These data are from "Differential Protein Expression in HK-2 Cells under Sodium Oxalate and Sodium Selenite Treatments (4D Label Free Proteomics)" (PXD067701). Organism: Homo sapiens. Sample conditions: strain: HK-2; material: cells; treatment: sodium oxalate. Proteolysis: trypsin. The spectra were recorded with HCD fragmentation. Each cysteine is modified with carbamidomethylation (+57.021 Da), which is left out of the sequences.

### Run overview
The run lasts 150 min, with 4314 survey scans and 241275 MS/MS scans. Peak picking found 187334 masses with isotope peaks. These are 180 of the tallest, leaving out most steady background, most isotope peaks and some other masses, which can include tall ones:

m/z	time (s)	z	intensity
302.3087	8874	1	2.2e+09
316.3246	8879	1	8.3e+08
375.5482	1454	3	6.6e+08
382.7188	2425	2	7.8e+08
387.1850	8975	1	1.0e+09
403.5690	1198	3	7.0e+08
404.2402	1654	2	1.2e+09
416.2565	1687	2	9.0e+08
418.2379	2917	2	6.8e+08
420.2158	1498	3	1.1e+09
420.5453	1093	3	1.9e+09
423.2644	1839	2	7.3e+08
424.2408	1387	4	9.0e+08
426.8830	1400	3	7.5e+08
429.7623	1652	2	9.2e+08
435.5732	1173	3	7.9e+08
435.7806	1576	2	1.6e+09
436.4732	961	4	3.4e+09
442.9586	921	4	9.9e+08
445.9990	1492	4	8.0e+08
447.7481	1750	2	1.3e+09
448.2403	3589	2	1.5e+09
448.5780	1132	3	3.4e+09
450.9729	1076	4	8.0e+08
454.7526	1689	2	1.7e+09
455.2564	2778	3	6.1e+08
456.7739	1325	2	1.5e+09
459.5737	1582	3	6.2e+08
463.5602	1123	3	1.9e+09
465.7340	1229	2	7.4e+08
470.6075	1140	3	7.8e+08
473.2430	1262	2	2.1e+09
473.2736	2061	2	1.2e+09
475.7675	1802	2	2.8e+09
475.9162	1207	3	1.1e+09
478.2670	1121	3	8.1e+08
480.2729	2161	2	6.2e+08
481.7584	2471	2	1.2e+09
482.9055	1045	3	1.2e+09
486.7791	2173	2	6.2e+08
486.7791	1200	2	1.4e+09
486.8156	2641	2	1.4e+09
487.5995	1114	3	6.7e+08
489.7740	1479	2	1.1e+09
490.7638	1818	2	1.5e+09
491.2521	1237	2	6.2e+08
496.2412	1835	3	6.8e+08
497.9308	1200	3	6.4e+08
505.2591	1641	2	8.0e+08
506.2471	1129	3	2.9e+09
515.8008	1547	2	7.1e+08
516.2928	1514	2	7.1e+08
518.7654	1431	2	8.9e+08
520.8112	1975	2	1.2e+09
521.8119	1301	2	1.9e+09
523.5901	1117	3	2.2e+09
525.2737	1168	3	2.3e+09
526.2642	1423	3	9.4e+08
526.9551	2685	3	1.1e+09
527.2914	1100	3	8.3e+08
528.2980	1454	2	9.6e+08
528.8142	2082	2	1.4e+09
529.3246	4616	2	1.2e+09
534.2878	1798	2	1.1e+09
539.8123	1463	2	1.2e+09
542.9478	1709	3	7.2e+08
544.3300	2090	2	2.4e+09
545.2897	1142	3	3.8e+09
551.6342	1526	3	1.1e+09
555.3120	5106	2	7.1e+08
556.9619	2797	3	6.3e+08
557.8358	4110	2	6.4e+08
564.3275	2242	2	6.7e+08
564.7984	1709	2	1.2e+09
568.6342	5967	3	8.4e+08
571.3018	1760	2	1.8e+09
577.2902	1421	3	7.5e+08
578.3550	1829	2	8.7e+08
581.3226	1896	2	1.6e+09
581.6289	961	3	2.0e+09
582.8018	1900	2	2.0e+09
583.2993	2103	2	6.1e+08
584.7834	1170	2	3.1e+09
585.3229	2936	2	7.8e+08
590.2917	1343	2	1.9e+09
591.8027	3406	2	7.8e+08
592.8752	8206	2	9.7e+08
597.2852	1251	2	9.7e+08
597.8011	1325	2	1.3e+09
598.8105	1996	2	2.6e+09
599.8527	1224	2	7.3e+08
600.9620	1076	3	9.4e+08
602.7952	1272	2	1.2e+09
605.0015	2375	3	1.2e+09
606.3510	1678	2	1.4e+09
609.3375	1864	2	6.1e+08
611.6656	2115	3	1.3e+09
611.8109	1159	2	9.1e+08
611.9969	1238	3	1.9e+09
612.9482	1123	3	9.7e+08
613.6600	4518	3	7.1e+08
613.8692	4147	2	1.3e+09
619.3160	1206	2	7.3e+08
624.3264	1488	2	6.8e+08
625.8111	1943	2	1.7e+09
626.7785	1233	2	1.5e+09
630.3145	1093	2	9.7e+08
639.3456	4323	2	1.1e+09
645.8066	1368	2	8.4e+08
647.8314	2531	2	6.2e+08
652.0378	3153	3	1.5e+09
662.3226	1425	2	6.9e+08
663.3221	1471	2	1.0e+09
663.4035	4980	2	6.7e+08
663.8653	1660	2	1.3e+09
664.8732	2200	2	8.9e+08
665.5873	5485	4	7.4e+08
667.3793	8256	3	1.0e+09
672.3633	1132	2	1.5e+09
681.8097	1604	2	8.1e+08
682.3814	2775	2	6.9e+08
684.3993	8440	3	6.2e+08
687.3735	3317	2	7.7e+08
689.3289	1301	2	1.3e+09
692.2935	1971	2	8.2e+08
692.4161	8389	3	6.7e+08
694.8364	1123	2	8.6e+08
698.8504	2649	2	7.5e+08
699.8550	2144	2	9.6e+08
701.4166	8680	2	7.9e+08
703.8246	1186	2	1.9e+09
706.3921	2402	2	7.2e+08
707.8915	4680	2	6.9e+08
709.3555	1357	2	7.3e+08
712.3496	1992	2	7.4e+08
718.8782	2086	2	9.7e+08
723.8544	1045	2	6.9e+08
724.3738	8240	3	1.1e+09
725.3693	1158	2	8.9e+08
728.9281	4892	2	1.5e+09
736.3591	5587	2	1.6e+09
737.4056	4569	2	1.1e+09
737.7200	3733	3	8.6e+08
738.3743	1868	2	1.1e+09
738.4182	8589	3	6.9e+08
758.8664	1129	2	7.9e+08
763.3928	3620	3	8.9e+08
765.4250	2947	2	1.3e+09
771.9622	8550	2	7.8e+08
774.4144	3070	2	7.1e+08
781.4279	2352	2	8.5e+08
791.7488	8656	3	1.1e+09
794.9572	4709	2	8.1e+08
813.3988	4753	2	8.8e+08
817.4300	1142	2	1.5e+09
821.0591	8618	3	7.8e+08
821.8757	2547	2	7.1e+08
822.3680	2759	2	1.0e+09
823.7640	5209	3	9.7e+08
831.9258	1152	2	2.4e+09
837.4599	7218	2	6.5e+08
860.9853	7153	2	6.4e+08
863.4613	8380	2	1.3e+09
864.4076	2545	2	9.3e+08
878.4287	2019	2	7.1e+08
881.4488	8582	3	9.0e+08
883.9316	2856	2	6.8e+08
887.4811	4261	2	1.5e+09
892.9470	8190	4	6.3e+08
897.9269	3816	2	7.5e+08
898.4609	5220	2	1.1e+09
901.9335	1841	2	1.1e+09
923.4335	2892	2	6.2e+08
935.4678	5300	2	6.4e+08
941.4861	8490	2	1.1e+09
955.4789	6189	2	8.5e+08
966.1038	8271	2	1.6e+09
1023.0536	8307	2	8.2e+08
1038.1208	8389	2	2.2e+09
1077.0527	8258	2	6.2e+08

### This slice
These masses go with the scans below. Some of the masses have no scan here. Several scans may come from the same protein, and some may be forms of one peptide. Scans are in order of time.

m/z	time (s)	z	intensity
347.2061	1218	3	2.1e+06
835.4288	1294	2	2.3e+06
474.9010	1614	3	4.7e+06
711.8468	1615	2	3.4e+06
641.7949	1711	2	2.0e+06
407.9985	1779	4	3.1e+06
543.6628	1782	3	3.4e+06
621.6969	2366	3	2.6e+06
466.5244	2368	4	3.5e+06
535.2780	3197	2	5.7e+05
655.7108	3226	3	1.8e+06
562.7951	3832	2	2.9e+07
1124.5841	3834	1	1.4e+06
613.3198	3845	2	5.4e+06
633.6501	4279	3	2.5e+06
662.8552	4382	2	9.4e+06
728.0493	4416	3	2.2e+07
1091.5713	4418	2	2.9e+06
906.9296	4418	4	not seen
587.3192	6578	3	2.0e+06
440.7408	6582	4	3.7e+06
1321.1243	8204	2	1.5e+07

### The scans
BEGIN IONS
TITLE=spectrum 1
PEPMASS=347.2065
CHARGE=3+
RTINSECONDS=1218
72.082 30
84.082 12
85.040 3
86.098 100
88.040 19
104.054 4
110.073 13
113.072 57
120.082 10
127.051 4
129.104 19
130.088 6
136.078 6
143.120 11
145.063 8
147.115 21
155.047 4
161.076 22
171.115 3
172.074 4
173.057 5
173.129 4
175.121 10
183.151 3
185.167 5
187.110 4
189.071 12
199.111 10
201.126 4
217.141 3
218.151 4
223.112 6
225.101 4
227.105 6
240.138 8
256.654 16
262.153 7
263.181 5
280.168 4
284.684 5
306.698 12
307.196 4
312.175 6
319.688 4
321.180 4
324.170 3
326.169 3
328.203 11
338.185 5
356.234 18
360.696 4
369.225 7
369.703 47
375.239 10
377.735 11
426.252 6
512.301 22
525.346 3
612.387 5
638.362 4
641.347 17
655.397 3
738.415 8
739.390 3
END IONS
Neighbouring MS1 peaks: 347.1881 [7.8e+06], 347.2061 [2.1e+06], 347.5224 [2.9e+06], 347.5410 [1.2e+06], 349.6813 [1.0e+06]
Fragment annotation: imm. K-NH3 84.08, imm. L/I 86.10, y1-H2O+ 129.10, y1-NH3+ 130.09, y1+ 147.12, a2+ 173.13, b2+ 201.13, b5-H2O++ 262.15, b6++ 319.69, y6++ 328.20, b6+ 638.36, y6+ 655.40
ID: SLSPRPASPK - less likely, 25%
Source protein: Protein Wiz (WIZ, O95785), if the peptide is right

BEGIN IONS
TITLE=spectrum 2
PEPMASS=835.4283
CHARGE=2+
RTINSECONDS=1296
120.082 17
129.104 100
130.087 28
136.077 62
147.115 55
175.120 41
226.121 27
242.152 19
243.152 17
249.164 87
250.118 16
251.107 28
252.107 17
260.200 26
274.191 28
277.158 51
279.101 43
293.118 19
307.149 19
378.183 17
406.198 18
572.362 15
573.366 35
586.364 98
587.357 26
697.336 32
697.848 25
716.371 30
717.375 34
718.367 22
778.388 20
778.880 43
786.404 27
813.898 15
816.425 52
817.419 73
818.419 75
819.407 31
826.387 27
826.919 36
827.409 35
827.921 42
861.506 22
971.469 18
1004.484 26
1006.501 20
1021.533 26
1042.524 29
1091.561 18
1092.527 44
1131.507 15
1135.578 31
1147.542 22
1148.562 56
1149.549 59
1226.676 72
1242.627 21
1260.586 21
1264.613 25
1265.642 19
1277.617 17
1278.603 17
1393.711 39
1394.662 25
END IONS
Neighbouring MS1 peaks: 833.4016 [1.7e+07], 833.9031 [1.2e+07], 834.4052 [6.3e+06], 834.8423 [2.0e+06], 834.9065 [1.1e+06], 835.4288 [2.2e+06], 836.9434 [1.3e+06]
Fragment annotation: imm. F 120.08, y1-H2O+ 129.10, y1-NH3+ 130.09, imm. Y 136.08, y1+ 147.12, a2+ 249.16, y2+ 260.20, b2+ 277.16, b3+ 406.20, y5+ 586.36, y11++ 697.34, y12++ 778.88, precursor-NH3++ 826.92, y7+ 861.51, y8+ 1021.53, y9+ 1135.58, y10+ 1264.61
ID: IYEENCFKPQTIK - almost certain, 99%
Source protein: ERO1-like protein alpha (ERO1A, Q96HE7)

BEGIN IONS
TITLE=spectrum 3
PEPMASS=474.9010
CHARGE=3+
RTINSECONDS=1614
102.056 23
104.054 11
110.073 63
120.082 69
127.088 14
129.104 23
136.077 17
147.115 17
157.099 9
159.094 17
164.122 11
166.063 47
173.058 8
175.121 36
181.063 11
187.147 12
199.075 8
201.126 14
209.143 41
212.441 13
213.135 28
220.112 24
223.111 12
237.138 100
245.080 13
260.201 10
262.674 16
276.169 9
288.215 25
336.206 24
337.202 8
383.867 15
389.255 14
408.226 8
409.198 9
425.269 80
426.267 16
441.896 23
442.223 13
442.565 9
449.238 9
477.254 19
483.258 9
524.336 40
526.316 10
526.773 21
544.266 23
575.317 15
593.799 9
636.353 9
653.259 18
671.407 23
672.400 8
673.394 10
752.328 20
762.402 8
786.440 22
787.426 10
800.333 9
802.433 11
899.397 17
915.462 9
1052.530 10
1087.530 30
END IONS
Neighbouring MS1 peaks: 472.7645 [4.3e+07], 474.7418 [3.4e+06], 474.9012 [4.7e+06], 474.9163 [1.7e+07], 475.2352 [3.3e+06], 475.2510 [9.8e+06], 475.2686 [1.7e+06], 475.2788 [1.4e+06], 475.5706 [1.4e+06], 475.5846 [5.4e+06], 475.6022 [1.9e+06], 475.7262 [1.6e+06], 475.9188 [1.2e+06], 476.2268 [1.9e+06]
Fragment annotation: a1+ 102.06, imm. H 110.07, imm. F 120.08, imm. Y 136.08, y1+ 175.12, b2-H2O+ 199.08, y2+ 276.17, y9+++ 383.87, y3+ 389.26, y4+ 526.32, y8++ 526.77, y6+ 802.43, y8+ 1052.53
ID: ESGPSYEFHLTR - highly likely, 95%
Source protein: ERO1-like protein alpha (ERO1A, Q96HE7)

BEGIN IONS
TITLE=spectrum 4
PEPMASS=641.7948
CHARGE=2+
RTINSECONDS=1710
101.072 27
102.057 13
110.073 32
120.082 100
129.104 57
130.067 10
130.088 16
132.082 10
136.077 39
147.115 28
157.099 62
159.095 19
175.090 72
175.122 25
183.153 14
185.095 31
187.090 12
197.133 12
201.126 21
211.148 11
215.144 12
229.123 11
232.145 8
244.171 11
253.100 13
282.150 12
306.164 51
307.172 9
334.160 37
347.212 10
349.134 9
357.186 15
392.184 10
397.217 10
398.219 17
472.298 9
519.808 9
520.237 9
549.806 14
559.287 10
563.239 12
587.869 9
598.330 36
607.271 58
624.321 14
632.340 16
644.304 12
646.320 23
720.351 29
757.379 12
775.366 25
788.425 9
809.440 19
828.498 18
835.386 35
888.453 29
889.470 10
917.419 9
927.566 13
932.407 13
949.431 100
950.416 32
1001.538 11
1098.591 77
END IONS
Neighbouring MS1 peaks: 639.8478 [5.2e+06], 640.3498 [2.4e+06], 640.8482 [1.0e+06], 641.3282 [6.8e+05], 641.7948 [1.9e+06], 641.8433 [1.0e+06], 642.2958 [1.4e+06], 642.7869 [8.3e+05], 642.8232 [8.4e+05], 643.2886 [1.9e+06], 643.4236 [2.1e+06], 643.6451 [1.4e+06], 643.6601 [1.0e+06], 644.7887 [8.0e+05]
Fragment annotation: imm. Q 101.07, imm. F 120.08, imm. W 159.10, y1+ 175.12, y2+ 232.15, a2+ 306.16, b2+ 334.16, y4+ 520.24, b4+ 563.24, y5+ 607.27, y6+ 720.35, y7+ 835.39, y8-NH3+ 932.41, y8+ 949.43
ID: FWNDISQCGR - almost certain, 99%
Source protein: ERO1-like protein alpha (ERO1A, Q96HE7)

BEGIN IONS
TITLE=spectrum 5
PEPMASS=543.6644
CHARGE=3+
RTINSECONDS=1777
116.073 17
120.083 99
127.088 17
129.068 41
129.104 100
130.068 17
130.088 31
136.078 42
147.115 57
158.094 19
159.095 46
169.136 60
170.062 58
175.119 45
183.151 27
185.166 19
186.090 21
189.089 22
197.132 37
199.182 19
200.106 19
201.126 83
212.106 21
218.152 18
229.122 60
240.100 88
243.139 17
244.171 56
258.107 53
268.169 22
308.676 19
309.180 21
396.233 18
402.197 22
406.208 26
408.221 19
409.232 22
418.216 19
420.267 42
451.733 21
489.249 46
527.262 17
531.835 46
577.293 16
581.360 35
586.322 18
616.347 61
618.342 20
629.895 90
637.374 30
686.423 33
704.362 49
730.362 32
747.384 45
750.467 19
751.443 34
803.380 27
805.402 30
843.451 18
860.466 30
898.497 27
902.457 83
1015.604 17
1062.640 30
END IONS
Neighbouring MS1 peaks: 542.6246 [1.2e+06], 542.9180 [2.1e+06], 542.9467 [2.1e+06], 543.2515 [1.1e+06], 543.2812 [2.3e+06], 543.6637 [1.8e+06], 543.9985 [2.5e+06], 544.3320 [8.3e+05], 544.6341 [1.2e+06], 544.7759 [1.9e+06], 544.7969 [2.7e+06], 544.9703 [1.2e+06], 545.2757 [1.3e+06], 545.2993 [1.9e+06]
Fragment annotation: y1-H2O+ 129.10, y1-NH3+ 130.09, y1+ 147.12, b2-H2O+ 240.10, b2+ 258.11, int PVA 268.17, y9++ 531.84, y10++ 581.36, y11++ 629.90, y5+ 637.37, y12++ 686.42, y6+ 750.47, y9+ 1062.64
ID: EQLPVAQIIHQKPK - almost certain, 99%
Source protein: GPI-anchor transamidase (PIGK, Q92643)

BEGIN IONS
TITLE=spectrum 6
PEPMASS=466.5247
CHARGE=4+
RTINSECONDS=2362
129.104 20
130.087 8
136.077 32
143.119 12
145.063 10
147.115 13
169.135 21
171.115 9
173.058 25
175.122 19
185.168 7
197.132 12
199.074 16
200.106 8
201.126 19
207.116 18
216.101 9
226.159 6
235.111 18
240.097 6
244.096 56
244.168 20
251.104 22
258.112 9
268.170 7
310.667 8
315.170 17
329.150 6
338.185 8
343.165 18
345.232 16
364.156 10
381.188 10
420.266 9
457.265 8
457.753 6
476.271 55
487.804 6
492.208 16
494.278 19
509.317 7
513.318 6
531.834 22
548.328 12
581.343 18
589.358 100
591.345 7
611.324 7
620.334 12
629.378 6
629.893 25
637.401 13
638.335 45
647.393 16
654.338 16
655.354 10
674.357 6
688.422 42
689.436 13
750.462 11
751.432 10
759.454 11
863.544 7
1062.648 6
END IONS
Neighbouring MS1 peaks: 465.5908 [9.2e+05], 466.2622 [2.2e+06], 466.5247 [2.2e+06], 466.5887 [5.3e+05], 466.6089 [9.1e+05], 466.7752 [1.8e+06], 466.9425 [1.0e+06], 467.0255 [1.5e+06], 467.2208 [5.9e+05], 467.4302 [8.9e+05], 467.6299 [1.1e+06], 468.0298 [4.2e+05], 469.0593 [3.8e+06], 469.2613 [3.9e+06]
Compared with scan 5, the neutral mass is about 234.10 Da heavier. Recurring here: scan 5's y1+, y6+, y9+, y9++ and y11++. Shifted by that mass: scan 5's b2+ to 492.21 (b4+ here).
Fragment annotation: y1-H2O+ 129.10, y1-NH3+ 130.09, imm. Y 136.08, y1+ 147.12, a2+ 207.12, y2-H2O+ 226.16, b2+ 235.11, y2+ 244.17, int PVA 268.17, int AEQ 329.15, b3+ 364.16, y11+++ 420.27, y8-NH3++ 487.80, b4+ 492.21, int PVAQI 509.32, y9++ 531.83, y11++ 629.89, y6+ 750.46, y7+ 863.54, y9+ 1062.65
ID: YAEQLPVAQIIHQKPK - almost certain, 99%
Source protein: GPI-anchor transamidase (PIGK, Q92643)

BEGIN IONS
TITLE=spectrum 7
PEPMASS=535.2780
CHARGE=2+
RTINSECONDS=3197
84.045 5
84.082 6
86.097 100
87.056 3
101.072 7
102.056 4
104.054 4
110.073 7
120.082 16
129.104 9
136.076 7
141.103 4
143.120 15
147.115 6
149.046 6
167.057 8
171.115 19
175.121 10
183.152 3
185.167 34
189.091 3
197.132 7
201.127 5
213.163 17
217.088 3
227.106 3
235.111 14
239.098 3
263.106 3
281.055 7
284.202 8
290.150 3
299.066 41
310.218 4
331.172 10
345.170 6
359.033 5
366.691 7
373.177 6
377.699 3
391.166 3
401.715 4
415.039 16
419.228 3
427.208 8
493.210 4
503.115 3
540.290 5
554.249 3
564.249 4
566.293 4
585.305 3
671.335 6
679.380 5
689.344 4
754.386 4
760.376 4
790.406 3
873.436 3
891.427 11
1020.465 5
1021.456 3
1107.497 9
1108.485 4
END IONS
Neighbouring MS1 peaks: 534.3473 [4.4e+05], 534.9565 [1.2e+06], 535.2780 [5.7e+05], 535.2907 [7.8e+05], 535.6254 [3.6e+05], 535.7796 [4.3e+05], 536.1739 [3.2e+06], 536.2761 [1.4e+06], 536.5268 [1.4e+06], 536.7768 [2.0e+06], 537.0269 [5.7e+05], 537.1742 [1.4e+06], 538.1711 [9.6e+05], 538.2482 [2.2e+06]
Fragment annotation: imm. Q-NH3 84.05, imm. K-NH3 84.08, imm. L/I 86.10, imm. N 87.06, imm. Q 101.07, imm. F 120.08, y1-H2O+ 129.10, y1+ 147.12, a2+ 235.11, b2+ 263.11, b3+ 391.17, y4+ 419.23, y5+ 566.29, y6+ 679.38, y7-NH3+ 790.41
ID: DFQLFTGNK - more likely than not, 70%
Source protein: ERO1-like protein alpha (ERO1A, Q96HE7), if the peptide is right

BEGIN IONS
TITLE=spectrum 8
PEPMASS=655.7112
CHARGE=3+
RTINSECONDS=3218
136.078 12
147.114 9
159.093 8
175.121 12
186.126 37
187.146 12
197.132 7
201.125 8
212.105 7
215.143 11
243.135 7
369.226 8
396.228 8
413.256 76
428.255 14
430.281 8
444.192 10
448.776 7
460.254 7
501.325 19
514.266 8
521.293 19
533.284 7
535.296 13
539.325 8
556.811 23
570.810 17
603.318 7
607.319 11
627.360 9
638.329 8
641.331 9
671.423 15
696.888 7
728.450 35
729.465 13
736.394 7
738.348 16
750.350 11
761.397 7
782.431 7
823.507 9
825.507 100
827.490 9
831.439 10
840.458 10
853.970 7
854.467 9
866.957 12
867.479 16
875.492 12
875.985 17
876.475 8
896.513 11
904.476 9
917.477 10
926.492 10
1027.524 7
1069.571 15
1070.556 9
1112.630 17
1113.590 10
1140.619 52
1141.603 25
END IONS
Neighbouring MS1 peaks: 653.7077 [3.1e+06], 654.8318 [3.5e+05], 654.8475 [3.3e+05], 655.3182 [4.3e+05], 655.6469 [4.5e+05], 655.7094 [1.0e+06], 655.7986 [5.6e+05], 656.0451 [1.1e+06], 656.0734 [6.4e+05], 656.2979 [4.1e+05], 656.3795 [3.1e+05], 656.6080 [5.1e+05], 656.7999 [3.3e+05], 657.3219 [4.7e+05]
Fragment annotation: y1+ 175.12, int PGG 212.11, int PGGLA 396.23, y9++ 413.26, y4+ 430.28, y10++ 448.78, y5+ 501.33, b10++ 535.30, int PSLGLA 539.33, b11++ 570.81, y7+ 671.42, y8+ 728.45, y9+ 825.51, b18++ 867.48, b10+ 1069.57, b11+ 1140.62
ID: DSDKRPSLGLAPGGLAVVGR - highly likely, 90%
Source protein: Protein Wiz (WIZ, O95785)

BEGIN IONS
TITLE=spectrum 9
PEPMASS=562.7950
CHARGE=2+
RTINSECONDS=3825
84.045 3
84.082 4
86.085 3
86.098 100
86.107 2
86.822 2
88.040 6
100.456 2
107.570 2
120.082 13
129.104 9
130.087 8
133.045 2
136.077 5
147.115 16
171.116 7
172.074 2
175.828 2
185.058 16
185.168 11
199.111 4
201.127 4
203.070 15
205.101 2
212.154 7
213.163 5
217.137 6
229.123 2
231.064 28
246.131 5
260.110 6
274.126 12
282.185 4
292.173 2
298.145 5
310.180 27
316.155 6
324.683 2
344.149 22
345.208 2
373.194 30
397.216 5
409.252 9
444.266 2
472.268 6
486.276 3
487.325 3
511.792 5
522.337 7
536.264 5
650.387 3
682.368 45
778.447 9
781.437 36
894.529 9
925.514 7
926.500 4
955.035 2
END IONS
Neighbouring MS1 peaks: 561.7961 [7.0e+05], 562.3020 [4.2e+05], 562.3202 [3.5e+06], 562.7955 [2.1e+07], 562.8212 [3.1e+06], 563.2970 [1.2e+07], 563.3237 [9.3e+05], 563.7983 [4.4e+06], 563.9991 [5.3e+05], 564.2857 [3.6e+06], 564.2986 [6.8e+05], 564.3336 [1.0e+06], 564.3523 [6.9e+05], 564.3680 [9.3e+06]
Fragment annotation: imm. K-NH3 84.08, imm. L/I 86.10, a1+ 88.04, y1-H2O+ 129.10, y1-NH3+ 130.09, imm. C(cam) 133.05, imm. Y 136.08, y1+ 147.12, int LV-CO 185.17, int DL-CO 201.13, a2+ 203.07, int LV 213.16, int DL 229.12, b2+ 231.06, int CL-CO 246.13, int VC 260.11, int CL 274.13, y2+ 310.18, a3+ 316.16, b3+ 344.15, int LVC 373.19, y3+ 409.25, int VCLV 472.27, y4+ 522.34, int CLVY 536.26, y5+ 682.37, y6+ 781.44, y7+ 894.53
ID: DDLVCLVYK - almost certain, 99%
Source protein: Signal recognition particle 9 kDa protein (SRP9, P49458)

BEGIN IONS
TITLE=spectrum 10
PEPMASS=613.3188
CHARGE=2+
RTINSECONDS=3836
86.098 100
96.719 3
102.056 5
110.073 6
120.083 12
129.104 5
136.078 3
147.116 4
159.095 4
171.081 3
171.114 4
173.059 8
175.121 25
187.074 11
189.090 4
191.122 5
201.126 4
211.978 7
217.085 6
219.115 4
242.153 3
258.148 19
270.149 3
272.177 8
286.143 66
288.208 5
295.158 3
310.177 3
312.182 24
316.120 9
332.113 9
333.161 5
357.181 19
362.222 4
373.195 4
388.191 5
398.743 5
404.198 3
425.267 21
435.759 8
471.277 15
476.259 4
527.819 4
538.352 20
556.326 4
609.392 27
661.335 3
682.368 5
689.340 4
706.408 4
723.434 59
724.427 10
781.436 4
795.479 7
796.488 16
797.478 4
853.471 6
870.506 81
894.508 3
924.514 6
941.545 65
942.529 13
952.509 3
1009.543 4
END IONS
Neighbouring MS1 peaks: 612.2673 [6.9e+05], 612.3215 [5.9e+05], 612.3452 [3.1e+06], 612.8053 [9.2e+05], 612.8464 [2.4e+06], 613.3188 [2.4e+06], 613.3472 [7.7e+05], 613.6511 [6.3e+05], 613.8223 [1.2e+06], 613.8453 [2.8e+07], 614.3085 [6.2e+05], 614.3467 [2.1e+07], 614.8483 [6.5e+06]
Against scan 9, the neutral mass is about 101.05 Da heavier. Recurring here: that scan's y1+, y2+, y5+, y6+ and y7+. Moved by the same mass: that scan's b2+ to 332.11 (b3+ here).
Fragment annotation: imm. L/I 86.10, y1-H2O+ 129.10, imm. Y 136.08, y1+ 147.12, a2+ 189.09, b2+ 217.09, y2+ 310.18, b3+ 332.11, y5+ 682.37, y6+ 781.44, y7+ 894.51, y8+ 1009.54
ID: TDDLVCLVYK - more likely than not, 75%
Source protein: Signal recognition particle 9 kDa protein (SRP9, P49458), if the peptide is right

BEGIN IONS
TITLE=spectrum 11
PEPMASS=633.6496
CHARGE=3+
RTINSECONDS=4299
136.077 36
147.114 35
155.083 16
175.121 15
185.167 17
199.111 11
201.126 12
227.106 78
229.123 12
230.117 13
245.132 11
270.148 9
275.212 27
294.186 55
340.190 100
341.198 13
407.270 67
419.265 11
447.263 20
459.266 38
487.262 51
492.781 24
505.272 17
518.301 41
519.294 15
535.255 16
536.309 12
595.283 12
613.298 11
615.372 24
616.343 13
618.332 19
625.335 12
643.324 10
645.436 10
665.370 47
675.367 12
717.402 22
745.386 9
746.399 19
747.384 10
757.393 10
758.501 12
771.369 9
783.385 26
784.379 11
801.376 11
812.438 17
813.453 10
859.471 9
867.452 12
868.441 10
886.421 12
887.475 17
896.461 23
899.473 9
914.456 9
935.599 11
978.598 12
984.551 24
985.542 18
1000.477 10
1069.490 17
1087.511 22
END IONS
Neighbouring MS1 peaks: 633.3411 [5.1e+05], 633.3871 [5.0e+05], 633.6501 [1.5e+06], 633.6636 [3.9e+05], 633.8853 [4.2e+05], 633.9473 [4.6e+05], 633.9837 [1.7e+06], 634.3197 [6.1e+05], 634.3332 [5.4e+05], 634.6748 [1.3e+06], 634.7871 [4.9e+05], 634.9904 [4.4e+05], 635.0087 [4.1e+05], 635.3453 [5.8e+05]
Fragment annotation: y1+ 147.11, b2+ 245.13, y2+ 275.21, y4+ 447.26, y5+ 518.30, y6+ 665.37, y13++ 771.37, y7+ 812.44, b7+ 886.42, y8+ 899.47, b9-H2O+ 1069.49
ID: FPLHFDENSFFAGDKK - almost certain, 99%
Source protein: ERO1-like protein alpha (ERO1A, Q96HE7)

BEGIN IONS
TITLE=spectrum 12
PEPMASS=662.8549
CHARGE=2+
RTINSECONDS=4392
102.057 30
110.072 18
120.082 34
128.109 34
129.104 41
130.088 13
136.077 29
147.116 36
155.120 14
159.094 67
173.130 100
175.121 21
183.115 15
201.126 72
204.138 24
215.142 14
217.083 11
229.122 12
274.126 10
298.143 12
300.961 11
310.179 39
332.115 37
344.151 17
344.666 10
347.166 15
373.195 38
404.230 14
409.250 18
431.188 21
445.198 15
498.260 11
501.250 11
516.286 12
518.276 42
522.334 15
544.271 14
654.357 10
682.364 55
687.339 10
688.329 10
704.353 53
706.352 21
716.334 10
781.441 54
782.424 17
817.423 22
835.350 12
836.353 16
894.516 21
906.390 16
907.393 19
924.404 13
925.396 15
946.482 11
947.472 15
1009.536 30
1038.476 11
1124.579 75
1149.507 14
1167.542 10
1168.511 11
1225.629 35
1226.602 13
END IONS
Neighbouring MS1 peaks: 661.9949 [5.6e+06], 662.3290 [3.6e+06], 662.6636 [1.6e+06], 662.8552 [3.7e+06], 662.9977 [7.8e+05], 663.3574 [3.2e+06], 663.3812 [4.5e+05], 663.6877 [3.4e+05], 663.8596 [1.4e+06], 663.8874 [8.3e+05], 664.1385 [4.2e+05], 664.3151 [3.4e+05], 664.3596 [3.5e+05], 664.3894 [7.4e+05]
Relative to scan 9, the neutral mass is about 200.12 Da heavier. Shared peaks include that scan's y1+, y2+, y3+, y4+, y5+, y6+ and y7+. Moved by the same mass: scan 9's b2+ to 431.19 (b4+ here), b3+ to 544.27 (b5+ here).
Fragment annotation: y1-H2O+ 129.10, y1-NH3+ 130.09, imm. Y 136.08, y1+ 147.12, a2+ 173.13, b2-H2O+ 183.12, b2+ 201.13, b3-H2O+ 298.14, y2+ 310.18, int TDD 332.12, int DDL 344.15, int LVC 373.20, y3+ 409.25, b4+ 431.19, int TDDL 445.20, y4+ 522.33, b5+ 544.27, y5+ 682.36, y6+ 781.44, y7+ 894.52, y9+ 1124.58, y10+ 1225.63
ID: VTDDLVCLVYK - almost certain, 99%
Source protein: Signal recognition particle 9 kDa protein (SRP9, P49458)

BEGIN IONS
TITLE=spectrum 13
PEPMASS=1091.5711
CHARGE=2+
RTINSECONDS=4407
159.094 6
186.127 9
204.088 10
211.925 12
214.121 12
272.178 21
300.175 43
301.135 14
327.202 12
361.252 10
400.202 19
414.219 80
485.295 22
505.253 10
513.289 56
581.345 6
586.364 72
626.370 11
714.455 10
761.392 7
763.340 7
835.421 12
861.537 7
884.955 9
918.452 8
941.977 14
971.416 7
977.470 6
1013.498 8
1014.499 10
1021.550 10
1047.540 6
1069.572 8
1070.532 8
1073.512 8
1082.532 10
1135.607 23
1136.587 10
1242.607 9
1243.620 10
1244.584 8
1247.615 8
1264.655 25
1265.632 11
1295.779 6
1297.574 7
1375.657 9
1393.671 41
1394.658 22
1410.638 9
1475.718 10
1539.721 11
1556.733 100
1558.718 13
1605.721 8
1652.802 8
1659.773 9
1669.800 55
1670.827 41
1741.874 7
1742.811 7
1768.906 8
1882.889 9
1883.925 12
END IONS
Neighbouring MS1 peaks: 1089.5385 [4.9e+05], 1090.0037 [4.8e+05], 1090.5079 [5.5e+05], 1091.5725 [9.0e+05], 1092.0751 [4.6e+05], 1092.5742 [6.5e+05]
Fragment annotation: imm. W 159.09, int NV-CO 186.13, int NV 214.12, a2+ 272.18, b2+ 300.18, y3+ 361.25, int WNV 400.20, b3+ 414.22, b4+ 513.29, y5+ 586.36, b5+ 626.37, y6+ 714.46, y13++ 835.42, y7+ 861.54, y14++ 884.96, y15++ 941.98, y8+ 1021.55, b8+ 1047.54, precursor-H2O++ 1082.53, y9+ 1135.61, y10-NH3+ 1247.62, y10+ 1264.66, y11-H2O+ 1375.66, y11+ 1393.67, y12-NH3+ 1539.72, y12+ 1556.73, y13-NH3+ 1652.80, y13+ 1669.80, y14+ 1768.91
ID: IWNVIYEENCFKPQTIK - almost certain, 99%
Source protein: ERO1-like protein alpha (ERO1A, Q96HE7)

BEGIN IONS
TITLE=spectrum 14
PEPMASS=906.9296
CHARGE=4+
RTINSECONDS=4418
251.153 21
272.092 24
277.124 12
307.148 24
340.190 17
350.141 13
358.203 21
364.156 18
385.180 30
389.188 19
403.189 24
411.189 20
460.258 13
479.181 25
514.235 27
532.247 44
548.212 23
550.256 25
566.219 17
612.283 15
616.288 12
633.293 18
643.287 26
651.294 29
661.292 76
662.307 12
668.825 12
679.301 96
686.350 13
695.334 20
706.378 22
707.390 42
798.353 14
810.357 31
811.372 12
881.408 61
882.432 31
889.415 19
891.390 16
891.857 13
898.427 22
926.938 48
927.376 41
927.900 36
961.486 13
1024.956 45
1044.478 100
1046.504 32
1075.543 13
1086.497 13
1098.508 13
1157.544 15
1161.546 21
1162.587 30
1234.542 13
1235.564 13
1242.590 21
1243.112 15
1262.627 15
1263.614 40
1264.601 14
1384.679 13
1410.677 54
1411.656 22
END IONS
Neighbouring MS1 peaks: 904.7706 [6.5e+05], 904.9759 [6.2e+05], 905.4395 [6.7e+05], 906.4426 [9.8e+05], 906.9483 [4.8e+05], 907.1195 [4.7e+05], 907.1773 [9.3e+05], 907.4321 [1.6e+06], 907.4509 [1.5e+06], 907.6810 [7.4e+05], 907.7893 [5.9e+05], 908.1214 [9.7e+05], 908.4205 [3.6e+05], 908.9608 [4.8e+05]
Fragment annotation: b2+ 251.15, y2+ 307.15, int YAD 350.14, b3+ 411.19, y9-NH3++ 514.24, y6+ 695.33, b13++ 798.35, y7+ 810.36, y8+ 881.41, b14++ 891.39, b17++ 1024.96, y9+ 1044.48, b18++ 1098.51, y10+ 1157.54, b21++ 1234.54, y13-H2O+ 1411.66
ID: IHCPAHCKDEPSYWAPVFGTNIYADTSSICK - highly likely, 90%
Source protein: Cysteine-rich secretory protein LCCL domain-containing 2 (CRISPLD2, Q9H0B8)

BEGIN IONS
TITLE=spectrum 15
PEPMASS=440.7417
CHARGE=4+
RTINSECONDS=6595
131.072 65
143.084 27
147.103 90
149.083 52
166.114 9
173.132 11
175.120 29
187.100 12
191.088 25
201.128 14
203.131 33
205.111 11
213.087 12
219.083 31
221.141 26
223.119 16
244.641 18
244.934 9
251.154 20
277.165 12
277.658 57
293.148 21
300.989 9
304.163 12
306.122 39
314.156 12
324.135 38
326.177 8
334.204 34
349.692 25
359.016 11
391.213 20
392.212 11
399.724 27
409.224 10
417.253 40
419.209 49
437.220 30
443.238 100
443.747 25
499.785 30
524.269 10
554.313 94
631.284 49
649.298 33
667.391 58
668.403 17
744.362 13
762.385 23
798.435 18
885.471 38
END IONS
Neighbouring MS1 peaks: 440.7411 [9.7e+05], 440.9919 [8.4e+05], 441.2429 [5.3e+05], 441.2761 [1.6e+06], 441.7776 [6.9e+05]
Fragment annotation: y1+ 175.12, int SM-CO 191.09, int PD 213.09, int SM 219.08, int HL 251.15, y4++ 277.66, y2+ 304.16, b3-H2O+ 306.12, b3+ 324.14, int LPD 326.18, y5++ 334.20, y6-NH3++ 391.21, y6++ 399.72, a4+ 409.22, y3+ 417.25, b4-H2O+ 419.21, b4+ 437.22, y7++ 443.24, y8++ 499.79, y4+ 554.31, b6-H2O+ 631.28, b6+ 649.30, y5+ 667.39, b7-H2O+ 744.36, b7+ 762.39, y6+ 798.44, y7+ 885.47
ID: EGHLPDLLSMIHIER - almost certain, 99%
Source protein: Y+L amino acid transporter 2 (SLC7A6, Q92536)

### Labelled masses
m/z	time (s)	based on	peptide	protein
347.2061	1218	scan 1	SLSPRPASPK (only a guess)	WIZ, if the peptide is right
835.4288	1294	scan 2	IYEENCFKPQTIK	ERO1A
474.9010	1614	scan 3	ESGPSYEFHLTR	ERO1A
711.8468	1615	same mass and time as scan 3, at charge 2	ESGPSYEFHLTR	ERO1A
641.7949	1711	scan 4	FWNDISQCGR	ERO1A
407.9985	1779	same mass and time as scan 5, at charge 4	EQLPVAQIIHQKPK	PIGK
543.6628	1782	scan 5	EQLPVAQIIHQKPK	PIGK
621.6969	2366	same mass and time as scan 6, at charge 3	YAEQLPVAQIIHQKPK	PIGK
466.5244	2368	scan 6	YAEQLPVAQIIHQKPK	PIGK
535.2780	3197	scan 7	DFQLFTGNK (uncertain)	ERO1A, if the peptide is right
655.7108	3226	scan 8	DSDKRPSLGLAPGGLAVVGR	WIZ
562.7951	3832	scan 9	DDLVCLVYK	SRP9
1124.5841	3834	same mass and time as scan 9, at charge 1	DDLVCLVYK	SRP9
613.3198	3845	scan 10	TDDLVCLVYK (uncertain)	SRP9, if the peptide is right
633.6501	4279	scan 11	FPLHFDENSFFAGDKK	ERO1A
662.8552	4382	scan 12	VTDDLVCLVYK	SRP9
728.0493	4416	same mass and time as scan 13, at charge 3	IWNVIYEENCFKPQTIK	ERO1A
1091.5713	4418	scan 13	IWNVIYEENCFKPQTIK	ERO1A
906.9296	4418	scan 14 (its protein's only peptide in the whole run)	IHCPAHCKDEPSYWAPVFGTNIYADTSSICK	CRISPLD2 (rests on one peptide)
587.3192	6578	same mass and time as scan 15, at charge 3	EGHLPDLLSMIHIER	SLC7A6
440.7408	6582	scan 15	EGHLPDLLSMIHIER	SLC7A6
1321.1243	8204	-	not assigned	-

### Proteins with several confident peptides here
- Scans 2, 3, 4, 11 and 13: 5 peptides of ERO1-like protein alpha (ERO1A, Q96HE7). These scans cover residues 87-96, 199-215, 354-369 and 426-437 of its 468 residues. Scan 7 may belong here too.
- Scans 5 and 6: 2 peptides of GPI-anchor transamidase (PIGK, Q92643). These scans cover residues 345-360 of its 395 residues.
- Scans 9 and 12: 2 peptides of Signal recognition particle 9 kDa protein (SRP9, P49458). These scans cover residues 42-52 of its 86 residues. Scan 10 may belong here too.